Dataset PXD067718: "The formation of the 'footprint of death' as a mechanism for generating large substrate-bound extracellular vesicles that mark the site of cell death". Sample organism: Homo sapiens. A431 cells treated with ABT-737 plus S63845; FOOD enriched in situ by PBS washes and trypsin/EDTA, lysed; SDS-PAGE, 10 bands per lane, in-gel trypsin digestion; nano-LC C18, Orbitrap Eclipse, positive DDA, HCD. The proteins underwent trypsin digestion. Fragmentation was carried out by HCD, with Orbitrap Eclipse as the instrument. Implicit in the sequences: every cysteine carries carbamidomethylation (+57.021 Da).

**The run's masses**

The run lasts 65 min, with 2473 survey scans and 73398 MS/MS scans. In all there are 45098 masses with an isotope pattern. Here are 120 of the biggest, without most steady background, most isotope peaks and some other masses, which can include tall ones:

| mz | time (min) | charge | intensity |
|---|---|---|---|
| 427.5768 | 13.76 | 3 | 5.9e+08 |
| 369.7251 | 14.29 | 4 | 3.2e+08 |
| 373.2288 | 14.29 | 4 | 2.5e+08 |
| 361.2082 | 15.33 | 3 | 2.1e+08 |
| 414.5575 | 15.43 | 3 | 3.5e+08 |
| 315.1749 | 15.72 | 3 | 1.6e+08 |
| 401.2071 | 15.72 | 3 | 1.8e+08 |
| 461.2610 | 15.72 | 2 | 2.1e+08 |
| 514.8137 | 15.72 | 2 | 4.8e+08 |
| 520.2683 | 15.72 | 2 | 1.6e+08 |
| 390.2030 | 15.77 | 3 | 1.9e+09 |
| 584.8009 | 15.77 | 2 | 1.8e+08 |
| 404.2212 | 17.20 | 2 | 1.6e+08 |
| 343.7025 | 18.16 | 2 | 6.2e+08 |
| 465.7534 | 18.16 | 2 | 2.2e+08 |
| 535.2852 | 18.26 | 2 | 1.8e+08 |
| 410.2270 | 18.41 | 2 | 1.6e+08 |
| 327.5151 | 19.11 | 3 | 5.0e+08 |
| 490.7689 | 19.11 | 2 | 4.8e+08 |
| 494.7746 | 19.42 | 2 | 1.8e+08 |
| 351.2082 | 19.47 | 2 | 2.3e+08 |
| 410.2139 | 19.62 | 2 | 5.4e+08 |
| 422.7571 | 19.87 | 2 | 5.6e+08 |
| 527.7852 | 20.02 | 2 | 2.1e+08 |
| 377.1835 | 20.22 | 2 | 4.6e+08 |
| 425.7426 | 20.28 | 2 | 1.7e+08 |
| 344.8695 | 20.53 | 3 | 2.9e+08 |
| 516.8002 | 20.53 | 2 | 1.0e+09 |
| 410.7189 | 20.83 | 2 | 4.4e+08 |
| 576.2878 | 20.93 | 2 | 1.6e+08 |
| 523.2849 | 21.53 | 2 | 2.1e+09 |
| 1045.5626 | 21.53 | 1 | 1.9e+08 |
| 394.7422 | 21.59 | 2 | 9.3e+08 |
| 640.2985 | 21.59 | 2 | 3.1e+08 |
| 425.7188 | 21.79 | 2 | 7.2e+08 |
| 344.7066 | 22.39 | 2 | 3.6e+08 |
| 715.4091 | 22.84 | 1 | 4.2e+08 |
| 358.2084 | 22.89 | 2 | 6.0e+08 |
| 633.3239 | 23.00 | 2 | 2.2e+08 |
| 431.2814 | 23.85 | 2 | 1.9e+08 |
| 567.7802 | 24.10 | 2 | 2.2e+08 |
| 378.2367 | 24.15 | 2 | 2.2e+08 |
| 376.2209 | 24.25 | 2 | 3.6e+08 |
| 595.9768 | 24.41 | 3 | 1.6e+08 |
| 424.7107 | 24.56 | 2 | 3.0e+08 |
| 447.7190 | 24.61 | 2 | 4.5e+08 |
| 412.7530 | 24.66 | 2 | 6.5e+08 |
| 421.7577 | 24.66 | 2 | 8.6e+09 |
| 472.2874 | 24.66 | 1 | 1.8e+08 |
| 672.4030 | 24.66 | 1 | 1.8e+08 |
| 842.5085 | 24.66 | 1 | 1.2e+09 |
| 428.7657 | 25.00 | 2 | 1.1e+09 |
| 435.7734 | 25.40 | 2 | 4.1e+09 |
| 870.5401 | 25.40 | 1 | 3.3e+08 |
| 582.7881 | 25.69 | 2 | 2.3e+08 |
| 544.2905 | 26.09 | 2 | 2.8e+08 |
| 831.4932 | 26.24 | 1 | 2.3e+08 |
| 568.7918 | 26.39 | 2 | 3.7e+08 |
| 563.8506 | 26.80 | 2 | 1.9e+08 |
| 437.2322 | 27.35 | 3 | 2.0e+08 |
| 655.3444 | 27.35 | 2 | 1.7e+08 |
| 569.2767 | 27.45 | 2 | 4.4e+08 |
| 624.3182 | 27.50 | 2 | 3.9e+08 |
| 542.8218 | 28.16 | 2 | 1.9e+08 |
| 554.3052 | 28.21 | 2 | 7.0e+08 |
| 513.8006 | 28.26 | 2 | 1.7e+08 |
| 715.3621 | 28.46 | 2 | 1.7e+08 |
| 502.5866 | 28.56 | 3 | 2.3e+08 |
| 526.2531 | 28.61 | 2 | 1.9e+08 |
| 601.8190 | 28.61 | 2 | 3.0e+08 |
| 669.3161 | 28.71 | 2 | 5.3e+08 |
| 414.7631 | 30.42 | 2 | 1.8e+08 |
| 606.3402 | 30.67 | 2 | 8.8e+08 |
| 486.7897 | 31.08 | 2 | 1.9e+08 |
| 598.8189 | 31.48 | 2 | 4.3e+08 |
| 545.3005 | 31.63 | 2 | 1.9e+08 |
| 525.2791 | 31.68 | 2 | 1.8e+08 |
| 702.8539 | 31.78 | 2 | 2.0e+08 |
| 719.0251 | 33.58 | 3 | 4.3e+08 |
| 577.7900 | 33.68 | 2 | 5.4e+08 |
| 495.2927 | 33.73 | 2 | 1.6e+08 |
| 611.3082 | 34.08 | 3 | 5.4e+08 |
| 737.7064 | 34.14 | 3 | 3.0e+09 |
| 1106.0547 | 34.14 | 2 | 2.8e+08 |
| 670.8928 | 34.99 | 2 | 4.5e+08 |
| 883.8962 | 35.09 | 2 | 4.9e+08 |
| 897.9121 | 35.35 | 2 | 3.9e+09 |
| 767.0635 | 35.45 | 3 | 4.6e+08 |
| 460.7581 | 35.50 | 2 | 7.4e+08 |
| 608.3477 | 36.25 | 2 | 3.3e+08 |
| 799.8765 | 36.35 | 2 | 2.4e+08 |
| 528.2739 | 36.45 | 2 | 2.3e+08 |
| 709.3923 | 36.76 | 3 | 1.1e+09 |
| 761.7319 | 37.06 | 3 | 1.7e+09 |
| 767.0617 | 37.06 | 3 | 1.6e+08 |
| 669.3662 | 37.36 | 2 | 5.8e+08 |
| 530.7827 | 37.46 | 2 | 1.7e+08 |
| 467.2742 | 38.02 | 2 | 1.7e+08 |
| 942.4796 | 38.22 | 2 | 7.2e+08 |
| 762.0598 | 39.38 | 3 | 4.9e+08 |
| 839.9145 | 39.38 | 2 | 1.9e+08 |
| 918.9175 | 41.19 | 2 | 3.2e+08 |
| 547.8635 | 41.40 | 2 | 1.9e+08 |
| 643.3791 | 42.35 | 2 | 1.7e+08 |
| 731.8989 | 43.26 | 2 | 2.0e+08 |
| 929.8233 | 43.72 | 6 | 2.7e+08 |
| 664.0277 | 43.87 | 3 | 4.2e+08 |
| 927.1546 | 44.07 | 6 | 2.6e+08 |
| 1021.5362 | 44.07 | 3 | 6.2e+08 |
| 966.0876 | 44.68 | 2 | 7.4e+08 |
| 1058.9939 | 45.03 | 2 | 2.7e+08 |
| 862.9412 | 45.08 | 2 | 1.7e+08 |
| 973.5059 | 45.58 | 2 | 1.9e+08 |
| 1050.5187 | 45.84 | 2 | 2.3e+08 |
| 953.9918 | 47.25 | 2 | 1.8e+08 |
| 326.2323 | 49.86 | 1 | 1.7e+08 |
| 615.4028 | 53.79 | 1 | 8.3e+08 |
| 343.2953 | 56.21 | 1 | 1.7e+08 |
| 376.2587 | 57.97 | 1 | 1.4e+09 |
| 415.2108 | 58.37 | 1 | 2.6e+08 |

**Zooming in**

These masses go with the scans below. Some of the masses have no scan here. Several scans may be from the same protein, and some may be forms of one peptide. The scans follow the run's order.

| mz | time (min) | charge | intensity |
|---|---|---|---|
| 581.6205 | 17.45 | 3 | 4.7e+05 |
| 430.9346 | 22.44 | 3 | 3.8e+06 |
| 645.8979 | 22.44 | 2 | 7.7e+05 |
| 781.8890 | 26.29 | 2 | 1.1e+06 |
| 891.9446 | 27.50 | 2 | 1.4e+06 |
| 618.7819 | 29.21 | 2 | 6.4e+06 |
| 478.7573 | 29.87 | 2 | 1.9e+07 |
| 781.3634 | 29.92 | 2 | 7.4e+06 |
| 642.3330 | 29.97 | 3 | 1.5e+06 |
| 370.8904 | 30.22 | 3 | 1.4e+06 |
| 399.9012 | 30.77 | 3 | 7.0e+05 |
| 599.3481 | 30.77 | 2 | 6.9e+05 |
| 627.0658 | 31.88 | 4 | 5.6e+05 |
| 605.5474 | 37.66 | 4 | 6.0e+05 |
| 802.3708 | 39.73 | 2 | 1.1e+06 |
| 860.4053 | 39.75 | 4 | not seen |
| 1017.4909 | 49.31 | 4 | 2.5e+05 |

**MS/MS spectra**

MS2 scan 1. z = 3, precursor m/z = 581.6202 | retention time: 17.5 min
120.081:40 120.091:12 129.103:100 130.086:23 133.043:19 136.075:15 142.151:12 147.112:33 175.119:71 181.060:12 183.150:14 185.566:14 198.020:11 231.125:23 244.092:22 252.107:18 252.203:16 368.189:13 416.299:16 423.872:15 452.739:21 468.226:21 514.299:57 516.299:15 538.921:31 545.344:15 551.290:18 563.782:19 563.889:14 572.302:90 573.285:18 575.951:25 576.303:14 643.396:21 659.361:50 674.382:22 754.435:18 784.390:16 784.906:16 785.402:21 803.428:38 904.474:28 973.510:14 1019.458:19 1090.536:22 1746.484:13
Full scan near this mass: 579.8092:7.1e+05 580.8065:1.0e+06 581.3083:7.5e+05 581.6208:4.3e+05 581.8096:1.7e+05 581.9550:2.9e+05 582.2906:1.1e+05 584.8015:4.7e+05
Sequence: KHNLCGETEEEKIR
Assignment confidence: confident
Protein: Glutathione S-transferase Mu 1 (GSTM1, P09488) (or a close relative)
Interpreted peaks: 175.12 -> y1; 803.43 -> y6; 538.92 -> y13+++; 904.47 -> y7; 575.95 -> parent-NH3+++; 1090.54 -> y9; 674.38 -> y5; 452.74 -> y7++; 133.04 -> C(cam) immonium; 416.30 -> y3; 545.34 -> y4

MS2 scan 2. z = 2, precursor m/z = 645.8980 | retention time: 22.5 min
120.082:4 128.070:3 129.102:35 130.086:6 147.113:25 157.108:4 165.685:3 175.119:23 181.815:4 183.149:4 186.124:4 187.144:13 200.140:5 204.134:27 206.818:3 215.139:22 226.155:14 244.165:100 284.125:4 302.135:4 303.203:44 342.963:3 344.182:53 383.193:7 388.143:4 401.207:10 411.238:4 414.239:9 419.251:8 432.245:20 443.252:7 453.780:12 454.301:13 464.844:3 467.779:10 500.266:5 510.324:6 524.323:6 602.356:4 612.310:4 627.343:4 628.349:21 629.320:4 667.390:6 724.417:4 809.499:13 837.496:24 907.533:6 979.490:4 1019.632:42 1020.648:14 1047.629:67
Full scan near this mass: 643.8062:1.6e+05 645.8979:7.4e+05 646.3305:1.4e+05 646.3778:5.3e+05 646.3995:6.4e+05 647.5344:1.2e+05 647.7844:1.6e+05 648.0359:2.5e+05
Sequence: RKVPGEGLPLPK
Assignment confidence: confident
Protein: DnaJ homolog subfamily B member 1 (DNAJB1, P25685)
Interpreted peaks: 244.17 -> y2; 1047.63 -> b10; 1019.63 -> a10; 129.10 -> y1-H2O; 147.11 -> y1; 837.50 -> b8; 226.16 -> y2-H2O; 809.50 -> a8; 454.30 -> y4; 467.78 -> b9++; 419.25 -> b8++; 383.19 -> VPGE internal; 907.53 -> y9; 130.09 -> y1-NH3; 667.39 -> b6; 524.32 -> b10++; 284.13 -> PGE internal; 724.42 -> b7

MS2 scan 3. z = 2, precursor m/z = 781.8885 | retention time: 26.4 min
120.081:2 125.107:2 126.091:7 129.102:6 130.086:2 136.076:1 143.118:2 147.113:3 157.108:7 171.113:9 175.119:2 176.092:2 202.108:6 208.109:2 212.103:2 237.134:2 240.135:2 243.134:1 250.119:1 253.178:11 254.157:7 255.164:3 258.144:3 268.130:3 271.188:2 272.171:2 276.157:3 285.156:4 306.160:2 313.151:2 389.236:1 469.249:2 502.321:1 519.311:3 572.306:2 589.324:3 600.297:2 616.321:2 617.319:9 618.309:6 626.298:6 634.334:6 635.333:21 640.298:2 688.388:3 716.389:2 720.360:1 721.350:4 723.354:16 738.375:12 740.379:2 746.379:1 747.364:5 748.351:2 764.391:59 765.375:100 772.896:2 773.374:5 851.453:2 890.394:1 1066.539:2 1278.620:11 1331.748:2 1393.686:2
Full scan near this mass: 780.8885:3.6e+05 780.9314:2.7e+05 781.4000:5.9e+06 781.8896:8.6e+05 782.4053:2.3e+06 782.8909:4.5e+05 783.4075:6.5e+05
Sequence: [+42.0106]-KNPDSQYGELIEK
Assignment confidence: unlikely
Competing matches: K[+42.0106]NPDSQYGELIEK (unlikely)
Protein: UMP-CMP kinase (CMPK1, P30085), if the peptide is right
Interpreted peaks under the best match: 1278.62 -> y11; 171.11 -> b1; 129.10 -> y1-H2O; 773.37 -> parent-NH3++; 285.16 -> b2; 147.11 -> y1; 268.13 -> b2-NH3; 276.16 -> y2; 688.39 -> y6; 258.14 -> y2-H2O; 1066.54 -> y9; 143.12 -> a1; 851.45 -> y7; 130.09 -> y1-NH3; 502.32 -> y4; 389.24 -> y3; 136.08 -> Y immonium

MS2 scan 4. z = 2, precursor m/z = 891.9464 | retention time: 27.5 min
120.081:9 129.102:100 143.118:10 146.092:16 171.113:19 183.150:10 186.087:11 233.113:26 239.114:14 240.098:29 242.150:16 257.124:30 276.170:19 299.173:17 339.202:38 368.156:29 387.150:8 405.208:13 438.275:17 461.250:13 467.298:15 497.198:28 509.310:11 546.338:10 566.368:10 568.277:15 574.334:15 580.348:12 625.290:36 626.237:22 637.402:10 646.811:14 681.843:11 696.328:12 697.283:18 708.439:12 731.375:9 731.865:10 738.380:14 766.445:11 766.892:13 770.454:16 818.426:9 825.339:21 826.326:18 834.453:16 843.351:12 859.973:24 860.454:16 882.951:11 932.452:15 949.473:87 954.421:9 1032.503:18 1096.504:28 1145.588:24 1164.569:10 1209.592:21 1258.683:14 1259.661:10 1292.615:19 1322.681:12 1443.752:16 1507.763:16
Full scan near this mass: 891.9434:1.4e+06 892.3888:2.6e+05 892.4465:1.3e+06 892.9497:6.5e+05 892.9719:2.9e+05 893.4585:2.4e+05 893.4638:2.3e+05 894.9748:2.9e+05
Sequence: QQQEEAEKPLQVAAVD
Assignment confidence: possible
Protein: Myeloid differentiation primary response protein MyD88 (MYD88, Q99836), if the peptide is right
Interpreted peaks: 339.20 -> PLQ internal; 257.12 -> b2; 240.10 -> b2-NH3; 368.16 -> b3-NH3; 497.20 -> b4-NH3; 233.11 -> y2; 626.24 -> b5-NH3; 825.34 -> b7-H2O; 1292.62 -> b11-NH3; 826.33 -> b7-NH3; 697.28 -> b6-NH3; 299.17 -> QVA internal; 242.15 -> VAA internal; 467.30 -> KPLQ internal; 239.11 -> b2-H2O; 646.81 -> b11-NH3++; 766.89 -> b14-H2O++; 580.35 -> PLQVAA internal; 843.35 -> b7; 509.31 -> PLQVA internal; 882.95 -> parent-H2O++; 731.87 -> b13-NH3++; 1164.57 -> b10-NH3; 954.42 -> b8-NH3; 731.38 -> b13-H2O++; 387.15 -> QEE internal

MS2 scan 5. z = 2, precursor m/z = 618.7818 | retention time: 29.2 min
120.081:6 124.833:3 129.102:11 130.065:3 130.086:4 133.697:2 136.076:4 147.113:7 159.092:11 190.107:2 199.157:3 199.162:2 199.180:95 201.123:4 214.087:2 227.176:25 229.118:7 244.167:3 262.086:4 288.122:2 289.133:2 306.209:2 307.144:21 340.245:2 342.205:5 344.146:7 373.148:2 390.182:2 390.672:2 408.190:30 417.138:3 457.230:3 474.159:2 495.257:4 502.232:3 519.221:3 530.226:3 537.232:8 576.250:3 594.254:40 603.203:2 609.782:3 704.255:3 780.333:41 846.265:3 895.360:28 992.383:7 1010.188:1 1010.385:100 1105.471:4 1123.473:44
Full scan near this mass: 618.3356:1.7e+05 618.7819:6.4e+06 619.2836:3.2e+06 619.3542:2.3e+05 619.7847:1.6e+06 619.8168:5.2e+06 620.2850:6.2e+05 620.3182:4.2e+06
Sequence: ILDDWGETCK
Assignment confidence: confident
Protein: Mesencephalic astrocyte-derived neurotrophic factor (MANF, P55145)
Interpreted peaks: 1010.39 -> y8; 199.18 -> a2; 1123.47 -> y9; 780.33 -> y6; 594.25 -> y5; 408.19 -> y3; 895.36 -> y7; 227.18 -> b2; 307.14 -> y2; 159.09 -> W immonium; 129.10 -> y1-H2O; 537.23 -> y4; 147.11 -> y1; 992.38 -> y8-H2O; 229.12 -> LD internal; 344.15 -> LDD internal; 342.21 -> b3; 130.09 -> y1-NH3; 1105.47 -> y9-H2O; 201.12 -> LD-CO internal; 262.09 -> TC internal; 519.22 -> y4-H2O; 609.78 -> parent-H2O++; 576.25 -> y5-H2O; 417.14 -> DDW internal; 457.23 -> b4; 530.23 -> LDDW internal; 474.16 -> DDWG internal; 373.15 -> WGE internal; 390.18 -> y3-H2O; 390.67 -> y6++; 289.13 -> y2-H2O

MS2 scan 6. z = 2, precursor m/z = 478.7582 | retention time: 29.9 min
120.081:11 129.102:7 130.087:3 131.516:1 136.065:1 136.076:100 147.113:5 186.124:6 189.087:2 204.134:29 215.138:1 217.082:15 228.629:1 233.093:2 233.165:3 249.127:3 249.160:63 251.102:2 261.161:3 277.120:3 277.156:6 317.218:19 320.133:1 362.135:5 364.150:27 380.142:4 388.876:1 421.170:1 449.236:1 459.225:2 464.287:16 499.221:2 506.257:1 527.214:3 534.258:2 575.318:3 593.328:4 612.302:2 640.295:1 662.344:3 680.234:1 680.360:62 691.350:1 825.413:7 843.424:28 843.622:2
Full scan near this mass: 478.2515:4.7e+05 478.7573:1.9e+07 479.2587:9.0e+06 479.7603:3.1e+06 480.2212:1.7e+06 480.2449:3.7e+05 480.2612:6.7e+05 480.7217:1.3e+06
Sequence: LYSEFLGK
Assignment confidence: confident
Protein: Glutathione S-transferase Mu 1 (GSTM1, P09488) (or a close relative)
Interpreted peaks: 136.08 -> Y immonium; 249.16 -> a2; 680.36 -> y6; 204.13 -> y2; 843.42 -> y7; 364.15 -> SEF internal; 317.22 -> y3; 464.29 -> y4; 217.08 -> SE internal; 120.08 -> F immonium; 129.10 -> y1-H2O; 825.41 -> y7-H2O; 186.12 -> y2-H2O; 277.16 -> b2; 147.11 -> y1; 362.14 -> YSE-H2O internal; 593.33 -> y5; 380.14 -> YSE internal; 527.21 -> YSEF internal; 575.32 -> y5-H2O; 261.16 -> FL internal; 130.09 -> y1-NH3; 662.34 -> y6-H2O; 277.12 -> EF internal; 233.17 -> FL-CO internal; 612.30 -> a5; 189.09 -> SE-CO internal; 251.10 -> YS internal; 233.09 -> YS-H2O internal; 640.30 -> b5

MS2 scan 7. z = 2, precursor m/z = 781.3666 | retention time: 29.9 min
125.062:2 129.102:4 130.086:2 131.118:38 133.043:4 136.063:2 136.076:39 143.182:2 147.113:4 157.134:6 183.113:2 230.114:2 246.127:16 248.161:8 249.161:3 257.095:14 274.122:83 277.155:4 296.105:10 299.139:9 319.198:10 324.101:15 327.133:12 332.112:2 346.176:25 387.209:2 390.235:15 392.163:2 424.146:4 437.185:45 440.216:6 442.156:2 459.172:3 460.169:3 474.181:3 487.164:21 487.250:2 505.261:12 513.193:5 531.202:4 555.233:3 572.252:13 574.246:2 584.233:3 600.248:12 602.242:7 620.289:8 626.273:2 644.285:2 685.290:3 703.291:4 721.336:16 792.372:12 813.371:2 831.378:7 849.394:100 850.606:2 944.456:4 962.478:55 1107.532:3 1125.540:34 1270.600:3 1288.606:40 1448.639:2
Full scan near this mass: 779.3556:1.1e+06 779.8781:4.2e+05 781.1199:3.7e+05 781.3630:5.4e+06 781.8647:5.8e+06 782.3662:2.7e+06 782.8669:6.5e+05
Sequence: LCYYIGATDDAATK
Assignment confidence: confident
Protein: Mesencephalic astrocyte-derived neurotrophic factor (MANF, P55145)
Interpreted peaks: 849.39 -> y9; 274.12 -> b2; 962.48 -> y10; 437.19 -> b3; 1288.61 -> y12; 136.08 -> Y immonium; 1125.54 -> y11; 487.16 -> CYY internal; 246.13 -> a2; 721.34 -> y7; 390.24 -> y4; 324.10 -> CY internal; 572.25 -> a4; 600.25 -> b4; 505.26 -> y5; 327.13 -> YY internal; 792.37 -> y8; 296.11 -> CY-CO internal; 319.20 -> y3; 299.14 -> YY-CO internal; 620.29 -> y6; 248.16 -> y2; 831.38 -> y9-H2O; 440.22 -> YYI internal; 129.10 -> y1-H2O; 147.11 -> y1; 133.04 -> C(cam) immonium; 277.16 -> YI internal; 249.16 -> YI-CO internal; 1270.60 -> y12-H2O; 1107.53 -> y11-H2O; 1448.64 -> y13; 230.11 -> GAT internal; 130.09 -> y1-NH3; 487.25 -> y5-H2O

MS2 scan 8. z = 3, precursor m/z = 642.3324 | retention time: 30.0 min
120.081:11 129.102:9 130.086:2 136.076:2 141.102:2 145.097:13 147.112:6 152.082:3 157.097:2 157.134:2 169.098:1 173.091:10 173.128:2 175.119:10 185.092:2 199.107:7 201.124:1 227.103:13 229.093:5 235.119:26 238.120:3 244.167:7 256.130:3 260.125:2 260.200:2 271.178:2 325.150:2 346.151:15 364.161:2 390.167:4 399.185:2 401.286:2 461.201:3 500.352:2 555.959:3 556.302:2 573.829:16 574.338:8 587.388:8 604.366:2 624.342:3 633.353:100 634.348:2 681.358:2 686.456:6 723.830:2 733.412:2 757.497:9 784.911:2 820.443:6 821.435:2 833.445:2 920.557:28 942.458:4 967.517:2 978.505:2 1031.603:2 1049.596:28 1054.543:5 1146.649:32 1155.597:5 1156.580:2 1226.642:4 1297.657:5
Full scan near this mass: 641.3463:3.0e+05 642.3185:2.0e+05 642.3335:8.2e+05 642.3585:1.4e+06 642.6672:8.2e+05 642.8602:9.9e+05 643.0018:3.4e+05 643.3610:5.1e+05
Sequence: TASPASIAATSFSEDTLKK
Assignment confidence: confident
Protein: Collagen alpha-1(XVII) chain (COL17A1, Q9UMD9)
Interpreted peaks: 145.10 -> a2; 120.08 -> F immonium; 173.09 -> b2; 129.10 -> y1-H2O; 820.44 -> y7; 147.11 -> y1; 1297.66 -> y12; 1054.54 -> y9; 1155.60 -> y10; 1226.64 -> y11; 555.96 -> y16+++; 967.52 -> y8; 681.36 -> b8-H2O; 604.37 -> y5; 784.91 -> y15++; 733.41 -> y6; 833.45 -> y16++; 130.09 -> y1-NH3; 260.13 -> b3

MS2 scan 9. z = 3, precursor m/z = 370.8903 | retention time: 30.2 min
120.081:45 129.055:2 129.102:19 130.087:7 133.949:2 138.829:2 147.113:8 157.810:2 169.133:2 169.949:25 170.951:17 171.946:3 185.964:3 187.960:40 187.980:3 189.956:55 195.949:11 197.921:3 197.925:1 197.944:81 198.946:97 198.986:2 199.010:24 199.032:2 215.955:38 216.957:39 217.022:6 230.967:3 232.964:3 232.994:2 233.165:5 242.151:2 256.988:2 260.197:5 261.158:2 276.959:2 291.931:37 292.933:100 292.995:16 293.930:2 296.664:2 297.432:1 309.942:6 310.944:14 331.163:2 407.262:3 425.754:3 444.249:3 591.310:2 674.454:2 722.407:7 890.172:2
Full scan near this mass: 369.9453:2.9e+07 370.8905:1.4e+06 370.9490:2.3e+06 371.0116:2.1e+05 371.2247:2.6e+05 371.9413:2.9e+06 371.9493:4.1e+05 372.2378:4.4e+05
Sequence: FLKSDLFLK
Assignment confidence: probable
Protein: Regulator of G-protein signaling 10 (RGS10, O43665)
Interpreted peaks: 120.08 -> F immonium; 129.10 -> y1-H2O; 147.11 -> y1; 722.41 -> y6; 130.09 -> y1-NH3; 233.17 -> a2; 260.20 -> y2; 425.75 -> y7++; 407.26 -> y3; 591.31 -> b5; 261.16 -> b2

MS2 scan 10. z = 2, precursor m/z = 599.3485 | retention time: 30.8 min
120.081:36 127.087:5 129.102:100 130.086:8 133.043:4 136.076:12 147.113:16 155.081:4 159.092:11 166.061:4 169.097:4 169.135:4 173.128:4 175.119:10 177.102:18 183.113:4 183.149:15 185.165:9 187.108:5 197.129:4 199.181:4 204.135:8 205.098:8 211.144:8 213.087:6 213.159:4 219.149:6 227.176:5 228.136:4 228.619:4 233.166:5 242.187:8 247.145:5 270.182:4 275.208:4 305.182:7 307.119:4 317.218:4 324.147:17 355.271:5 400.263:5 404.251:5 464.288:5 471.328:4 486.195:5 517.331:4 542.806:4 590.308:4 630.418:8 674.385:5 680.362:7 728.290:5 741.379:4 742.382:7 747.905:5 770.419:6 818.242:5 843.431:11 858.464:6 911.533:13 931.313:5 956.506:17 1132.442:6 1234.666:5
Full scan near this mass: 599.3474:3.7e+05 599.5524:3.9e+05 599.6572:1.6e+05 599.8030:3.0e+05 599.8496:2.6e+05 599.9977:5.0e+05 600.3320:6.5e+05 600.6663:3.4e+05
Relative to scan 6, this peptide measures about 241.18 Da heavier. Recurring here: scan 6's y1, y2, y3, y4, y6 and y7.
Sequence: LKLYSEFLGK
Assignment confidence: confident
Protein: Glutathione S-transferase Mu 1 (GSTM1, P09488) (or a close relative)
Interpreted peaks: 129.10 -> y1-H2O; 120.08 -> F immonium; 956.51 -> y8; 147.11 -> y1; 136.08 -> Y immonium; 843.43 -> y7; 130.09 -> y1-NH3; 204.14 -> y2; 242.19 -> b2; 680.36 -> y6; 355.27 -> b3; 464.29 -> y4; 187.11 -> y2-NH3; 317.22 -> y3; 542.81 -> y9++

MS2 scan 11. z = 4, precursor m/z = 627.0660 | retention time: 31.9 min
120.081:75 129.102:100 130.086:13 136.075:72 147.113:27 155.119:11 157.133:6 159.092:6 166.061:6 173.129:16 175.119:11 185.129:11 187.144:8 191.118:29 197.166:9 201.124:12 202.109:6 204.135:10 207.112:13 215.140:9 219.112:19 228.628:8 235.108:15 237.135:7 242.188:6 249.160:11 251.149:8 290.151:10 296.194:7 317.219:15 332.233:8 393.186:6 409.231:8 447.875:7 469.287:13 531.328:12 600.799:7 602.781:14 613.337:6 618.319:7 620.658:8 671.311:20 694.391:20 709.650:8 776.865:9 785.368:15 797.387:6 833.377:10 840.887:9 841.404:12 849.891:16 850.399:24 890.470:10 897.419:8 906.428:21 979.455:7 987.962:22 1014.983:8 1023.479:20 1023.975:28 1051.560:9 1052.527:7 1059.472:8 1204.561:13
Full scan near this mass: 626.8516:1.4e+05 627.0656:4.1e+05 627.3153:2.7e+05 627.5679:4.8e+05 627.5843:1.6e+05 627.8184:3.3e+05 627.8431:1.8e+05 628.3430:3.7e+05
Sequence: KLAFAYLEDLHSEFDEQHGKK
Assignment confidence: confident
Protein: Vesicle-trafficking protein SEC22b (SEC22B, O75396)
Interpreted peaks: 129.10 -> y1-H2O; 120.08 -> F immonium; 136.08 -> Y immonium; 191.12 -> AF-CO internal; 1023.98 -> y17++ iso1; 147.11 -> y1; 850.40 -> y14++ iso1; 987.96 -> y16++; 906.43 -> y15++; 671.31 -> y11++; 1023.48 -> y17++; 694.39 -> b6; 219.11 -> AF internal; 849.89 -> y14++; 785.37 -> y13++; 235.11 -> AY internal; 602.78 -> y10++; 1204.56 -> y10; 130.09 -> y1-NH3; 207.11 -> AY-CO internal; 469.29 -> y4; 531.33 -> b5; 841.40 -> y7; 185.13 -> LA internal; 290.15 -> AFA internal; 840.89 -> y14-H2O++; 897.42 -> y15-H2O++; 251.15 -> LH internal; 447.88 -> y11+++; 979.46 -> y16-NH3++; 296.19 -> b3-NH3; 242.19 -> b2; 157.13 -> LA-CO internal

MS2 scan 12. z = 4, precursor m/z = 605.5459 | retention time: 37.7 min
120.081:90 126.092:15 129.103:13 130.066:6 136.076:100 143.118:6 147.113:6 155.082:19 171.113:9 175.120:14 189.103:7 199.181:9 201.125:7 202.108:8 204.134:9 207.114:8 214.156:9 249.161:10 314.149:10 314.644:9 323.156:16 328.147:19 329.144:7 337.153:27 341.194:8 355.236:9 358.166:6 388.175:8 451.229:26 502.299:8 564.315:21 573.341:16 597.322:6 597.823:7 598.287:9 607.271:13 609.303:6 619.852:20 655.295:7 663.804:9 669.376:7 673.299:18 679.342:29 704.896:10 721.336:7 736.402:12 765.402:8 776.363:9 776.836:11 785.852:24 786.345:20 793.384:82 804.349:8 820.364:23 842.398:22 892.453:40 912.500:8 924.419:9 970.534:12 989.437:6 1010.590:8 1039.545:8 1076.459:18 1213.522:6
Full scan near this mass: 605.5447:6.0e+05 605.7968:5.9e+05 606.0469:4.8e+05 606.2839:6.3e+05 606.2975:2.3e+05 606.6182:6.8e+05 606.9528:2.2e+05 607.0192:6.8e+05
Sequence: [+42.0106]-KLAFAYLEDLHSEFDEQHGK
Assignment confidence: likely
Competing matches: K[+42.0106]LAFAYLEDLHSEFDEQHGK (unlikely)
Protein: Vesicle-trafficking protein SEC22b (SEC22B, O75396)
Interpreted peaks under the best match: 136.08 -> Y immonium; 120.08 -> F immonium; 785.85 -> y13++; 842.40 -> y14++; 1076.46 -> y9; 573.34 -> b5; 607.27 -> y10++; 129.10 -> y1-H2O; 736.40 -> b6; 776.84 -> y13-H2O++; 663.80 -> y11++; 598.29 -> y5; 355.24 -> b3; 171.11 -> b1; 204.13 -> y2; 341.19 -> y3; 502.30 -> b4; 655.30 -> y11-NH3++; 143.12 -> a1; 1213.52 -> y10; 147.11 -> y1; 989.44 -> y8

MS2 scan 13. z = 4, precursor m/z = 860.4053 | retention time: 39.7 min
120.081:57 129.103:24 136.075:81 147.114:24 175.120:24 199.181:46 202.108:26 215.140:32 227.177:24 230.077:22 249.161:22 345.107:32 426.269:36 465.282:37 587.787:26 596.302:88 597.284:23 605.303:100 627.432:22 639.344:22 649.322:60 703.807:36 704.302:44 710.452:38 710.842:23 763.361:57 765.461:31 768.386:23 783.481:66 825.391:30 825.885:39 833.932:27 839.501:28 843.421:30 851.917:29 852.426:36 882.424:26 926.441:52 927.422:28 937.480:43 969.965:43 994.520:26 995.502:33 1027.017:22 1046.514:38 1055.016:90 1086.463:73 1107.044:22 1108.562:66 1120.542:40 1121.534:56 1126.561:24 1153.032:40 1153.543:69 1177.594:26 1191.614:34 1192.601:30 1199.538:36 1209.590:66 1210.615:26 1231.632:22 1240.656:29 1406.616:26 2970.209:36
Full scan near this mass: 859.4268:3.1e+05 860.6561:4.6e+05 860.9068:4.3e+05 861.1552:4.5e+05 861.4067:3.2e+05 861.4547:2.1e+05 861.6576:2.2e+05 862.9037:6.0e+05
Sequence: IRVDILENQTMDNHMQLGMICYNPEFEK
Assignment confidence: probable
Protein: Glutathione S-transferase Mu 1 (GSTM1, P09488)
Interpreted peaks: 1055.02 -> b18++; 136.08 -> Y immonium; 1086.46 -> y8; 649.32 -> y5; 763.36 -> y6; 120.08 -> F immonium; 926.44 -> y7; 969.97 -> b16++; 1120.54 -> b19++; 710.45 -> b6; 1046.51 -> b18-NH3++; 1199.54 -> y9; 839.50 -> b7; 147.11 -> y1; 129.10 -> y1-H2O

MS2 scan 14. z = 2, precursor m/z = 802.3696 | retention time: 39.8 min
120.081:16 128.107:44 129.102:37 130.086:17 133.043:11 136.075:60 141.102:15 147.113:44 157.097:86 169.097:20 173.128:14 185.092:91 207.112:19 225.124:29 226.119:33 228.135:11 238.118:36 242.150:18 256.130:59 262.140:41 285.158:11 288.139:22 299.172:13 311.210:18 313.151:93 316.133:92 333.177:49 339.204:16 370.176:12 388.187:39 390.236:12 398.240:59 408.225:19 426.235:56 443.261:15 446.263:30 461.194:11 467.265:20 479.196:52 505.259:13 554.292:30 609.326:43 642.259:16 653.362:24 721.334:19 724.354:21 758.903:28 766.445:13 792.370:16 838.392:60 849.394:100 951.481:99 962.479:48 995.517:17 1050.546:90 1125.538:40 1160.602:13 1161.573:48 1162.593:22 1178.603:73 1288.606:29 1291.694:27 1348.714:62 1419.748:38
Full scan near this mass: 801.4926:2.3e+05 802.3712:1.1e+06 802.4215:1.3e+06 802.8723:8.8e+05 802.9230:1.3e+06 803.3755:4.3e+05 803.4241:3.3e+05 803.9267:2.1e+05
Relative to scan 7, the neutral mass is about 42.01 Da heavier. Recurring here: that scan's y4, y5, y7, y8, y9, y10, y11 and y12. Shifted by that mass: that scan's b2 to 316.13, b3 to 479.20, b4 to 642.26.
Sequence: [+42.0106]-LCYYIGATDDAATK
Assignment confidence: probable
Protein: Mesencephalic astrocyte-derived neurotrophic factor (MANF, P55145)
Interpreted peaks: 849.39 -> y9; 316.13 -> b2; 136.08 -> Y immonium; 479.20 -> b3; 962.48 -> y10; 128.11 -> a1; 147.11 -> y1; 1125.54 -> y11; 129.10 -> y1-H2O; 1288.61 -> y12; 288.14 -> a2; 721.33 -> y7; 242.15 -> IGA internal; 130.09 -> y1-NH3; 642.26 -> b4; 792.37 -> y8; 505.26 -> y5; 390.24 -> y4; 133.04 -> C(cam) immonium

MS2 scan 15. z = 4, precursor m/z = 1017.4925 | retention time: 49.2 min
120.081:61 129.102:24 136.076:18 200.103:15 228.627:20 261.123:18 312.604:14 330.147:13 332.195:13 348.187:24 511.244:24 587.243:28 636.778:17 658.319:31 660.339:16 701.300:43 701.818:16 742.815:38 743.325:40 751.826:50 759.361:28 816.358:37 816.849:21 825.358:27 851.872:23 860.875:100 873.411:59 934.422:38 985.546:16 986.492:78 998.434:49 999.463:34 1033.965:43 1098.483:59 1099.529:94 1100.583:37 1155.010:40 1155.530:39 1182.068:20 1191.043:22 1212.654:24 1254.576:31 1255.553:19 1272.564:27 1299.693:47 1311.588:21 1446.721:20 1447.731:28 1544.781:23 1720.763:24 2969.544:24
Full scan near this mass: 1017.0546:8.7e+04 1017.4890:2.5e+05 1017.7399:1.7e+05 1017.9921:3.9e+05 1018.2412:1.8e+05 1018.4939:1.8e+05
Sequence: PEEVHHGEEEVETFAFQAEIAQLM[+15.9949]SLIINTFYSNK
Assignment confidence: confident
Protein: Heat shock protein HSP 90-beta (HSP90AB1, P08238)
Interpreted peaks: 860.88 -> b15++; 986.49 -> y8; 120.08 -> F immonium; 1098.48 -> b19++; 873.41 -> y7; 751.83 -> b13++; 998.43 -> b17++; 1299.69 -> y11; 1033.97 -> b18++; 701.30 -> b12++; 1155.01 -> b20++; 742.82 -> b13-H2O++; 934.42 -> b16++; 1100.58 -> y19++; 816.36 -> b14-H2O++; 658.32 -> y5; 1254.58 -> b22++; 587.24 -> b10++; 1447.73 -> y25++; 759.36 -> y6; 825.36 -> b14++; 1272.56 -> b11; 511.24 -> y4; 1720.76 -> b15; 1212.65 -> y10; 348.19 -> y3; 129.10 -> y1-H2O; 851.87 -> b15-H2O++; 1446.72 -> y12; 136.08 -> Y immonium; 636.78 -> b11++; 200.10 -> QA internal

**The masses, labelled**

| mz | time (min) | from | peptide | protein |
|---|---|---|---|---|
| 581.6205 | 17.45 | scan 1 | KHNLCGETEEEKIR | GSTM1 (or a close relative) |
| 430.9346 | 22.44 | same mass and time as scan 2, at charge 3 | RKVPGEGLPLPK | DNAJB1 |
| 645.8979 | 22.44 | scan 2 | RKVPGEGLPLPK | DNAJB1 |
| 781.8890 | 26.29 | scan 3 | [+42.0106]-KNPDSQYGELIEK (only a guess) | CMPK1, if the peptide is right |
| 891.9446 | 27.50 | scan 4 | QQQEEAEKPLQVAAVD (uncertain) | MYD88, if the peptide is right |
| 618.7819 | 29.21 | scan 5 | ILDDWGETCK | MANF |
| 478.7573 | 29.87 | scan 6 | LYSEFLGK | GSTM1 (or a close relative) |
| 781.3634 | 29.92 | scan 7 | LCYYIGATDDAATK | MANF |
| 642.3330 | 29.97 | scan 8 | TASPASIAATSFSEDTLKK | COL17A1 |
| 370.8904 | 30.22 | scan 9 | FLKSDLFLK | RGS10 |
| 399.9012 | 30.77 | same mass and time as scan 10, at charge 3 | LKLYSEFLGK | GSTM1 (or a close relative) |
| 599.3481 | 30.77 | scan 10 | LKLYSEFLGK | GSTM1 (or a close relative) |
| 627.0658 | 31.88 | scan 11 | KLAFAYLEDLHSEFDEQHGKK | SEC22B |
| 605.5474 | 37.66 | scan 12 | [+42.0106]-KLAFAYLEDLHSEFDEQHGK (site uncertain) | SEC22B |
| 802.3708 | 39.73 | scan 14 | [+42.0106]-LCYYIGATDDAATK | MANF |
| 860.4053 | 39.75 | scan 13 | IRVDILENQTMDNHMQLGMICYNPEFEK | GSTM1 |
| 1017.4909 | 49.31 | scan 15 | PEEVHHGEEEVETFAFQAEIAQLM[+15.9949]SLIINTFYSNK | HSP90AB1 |

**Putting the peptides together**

- Scans 1, 6, 10 and 13: 4 peptides of Glutathione S-transferase Mu 1 (GSTM1, P09488). These scans cover residues 83-122 and 135-144 of its 218 residues. 3 of the peptides could also come from a close relative.
- Scans 5, 7 and 14: 2 peptides of Mesencephalic astrocyte-derived neurotrophic factor (MANF, P55145). These scans cover residues 74-87 and 143-152 of its 182 residues.
- Scans 11 and 12: 2 peptides of Vesicle-trafficking protein SEC22b (SEC22B, O75396). These scans cover residues 82-102 of its 215 residues.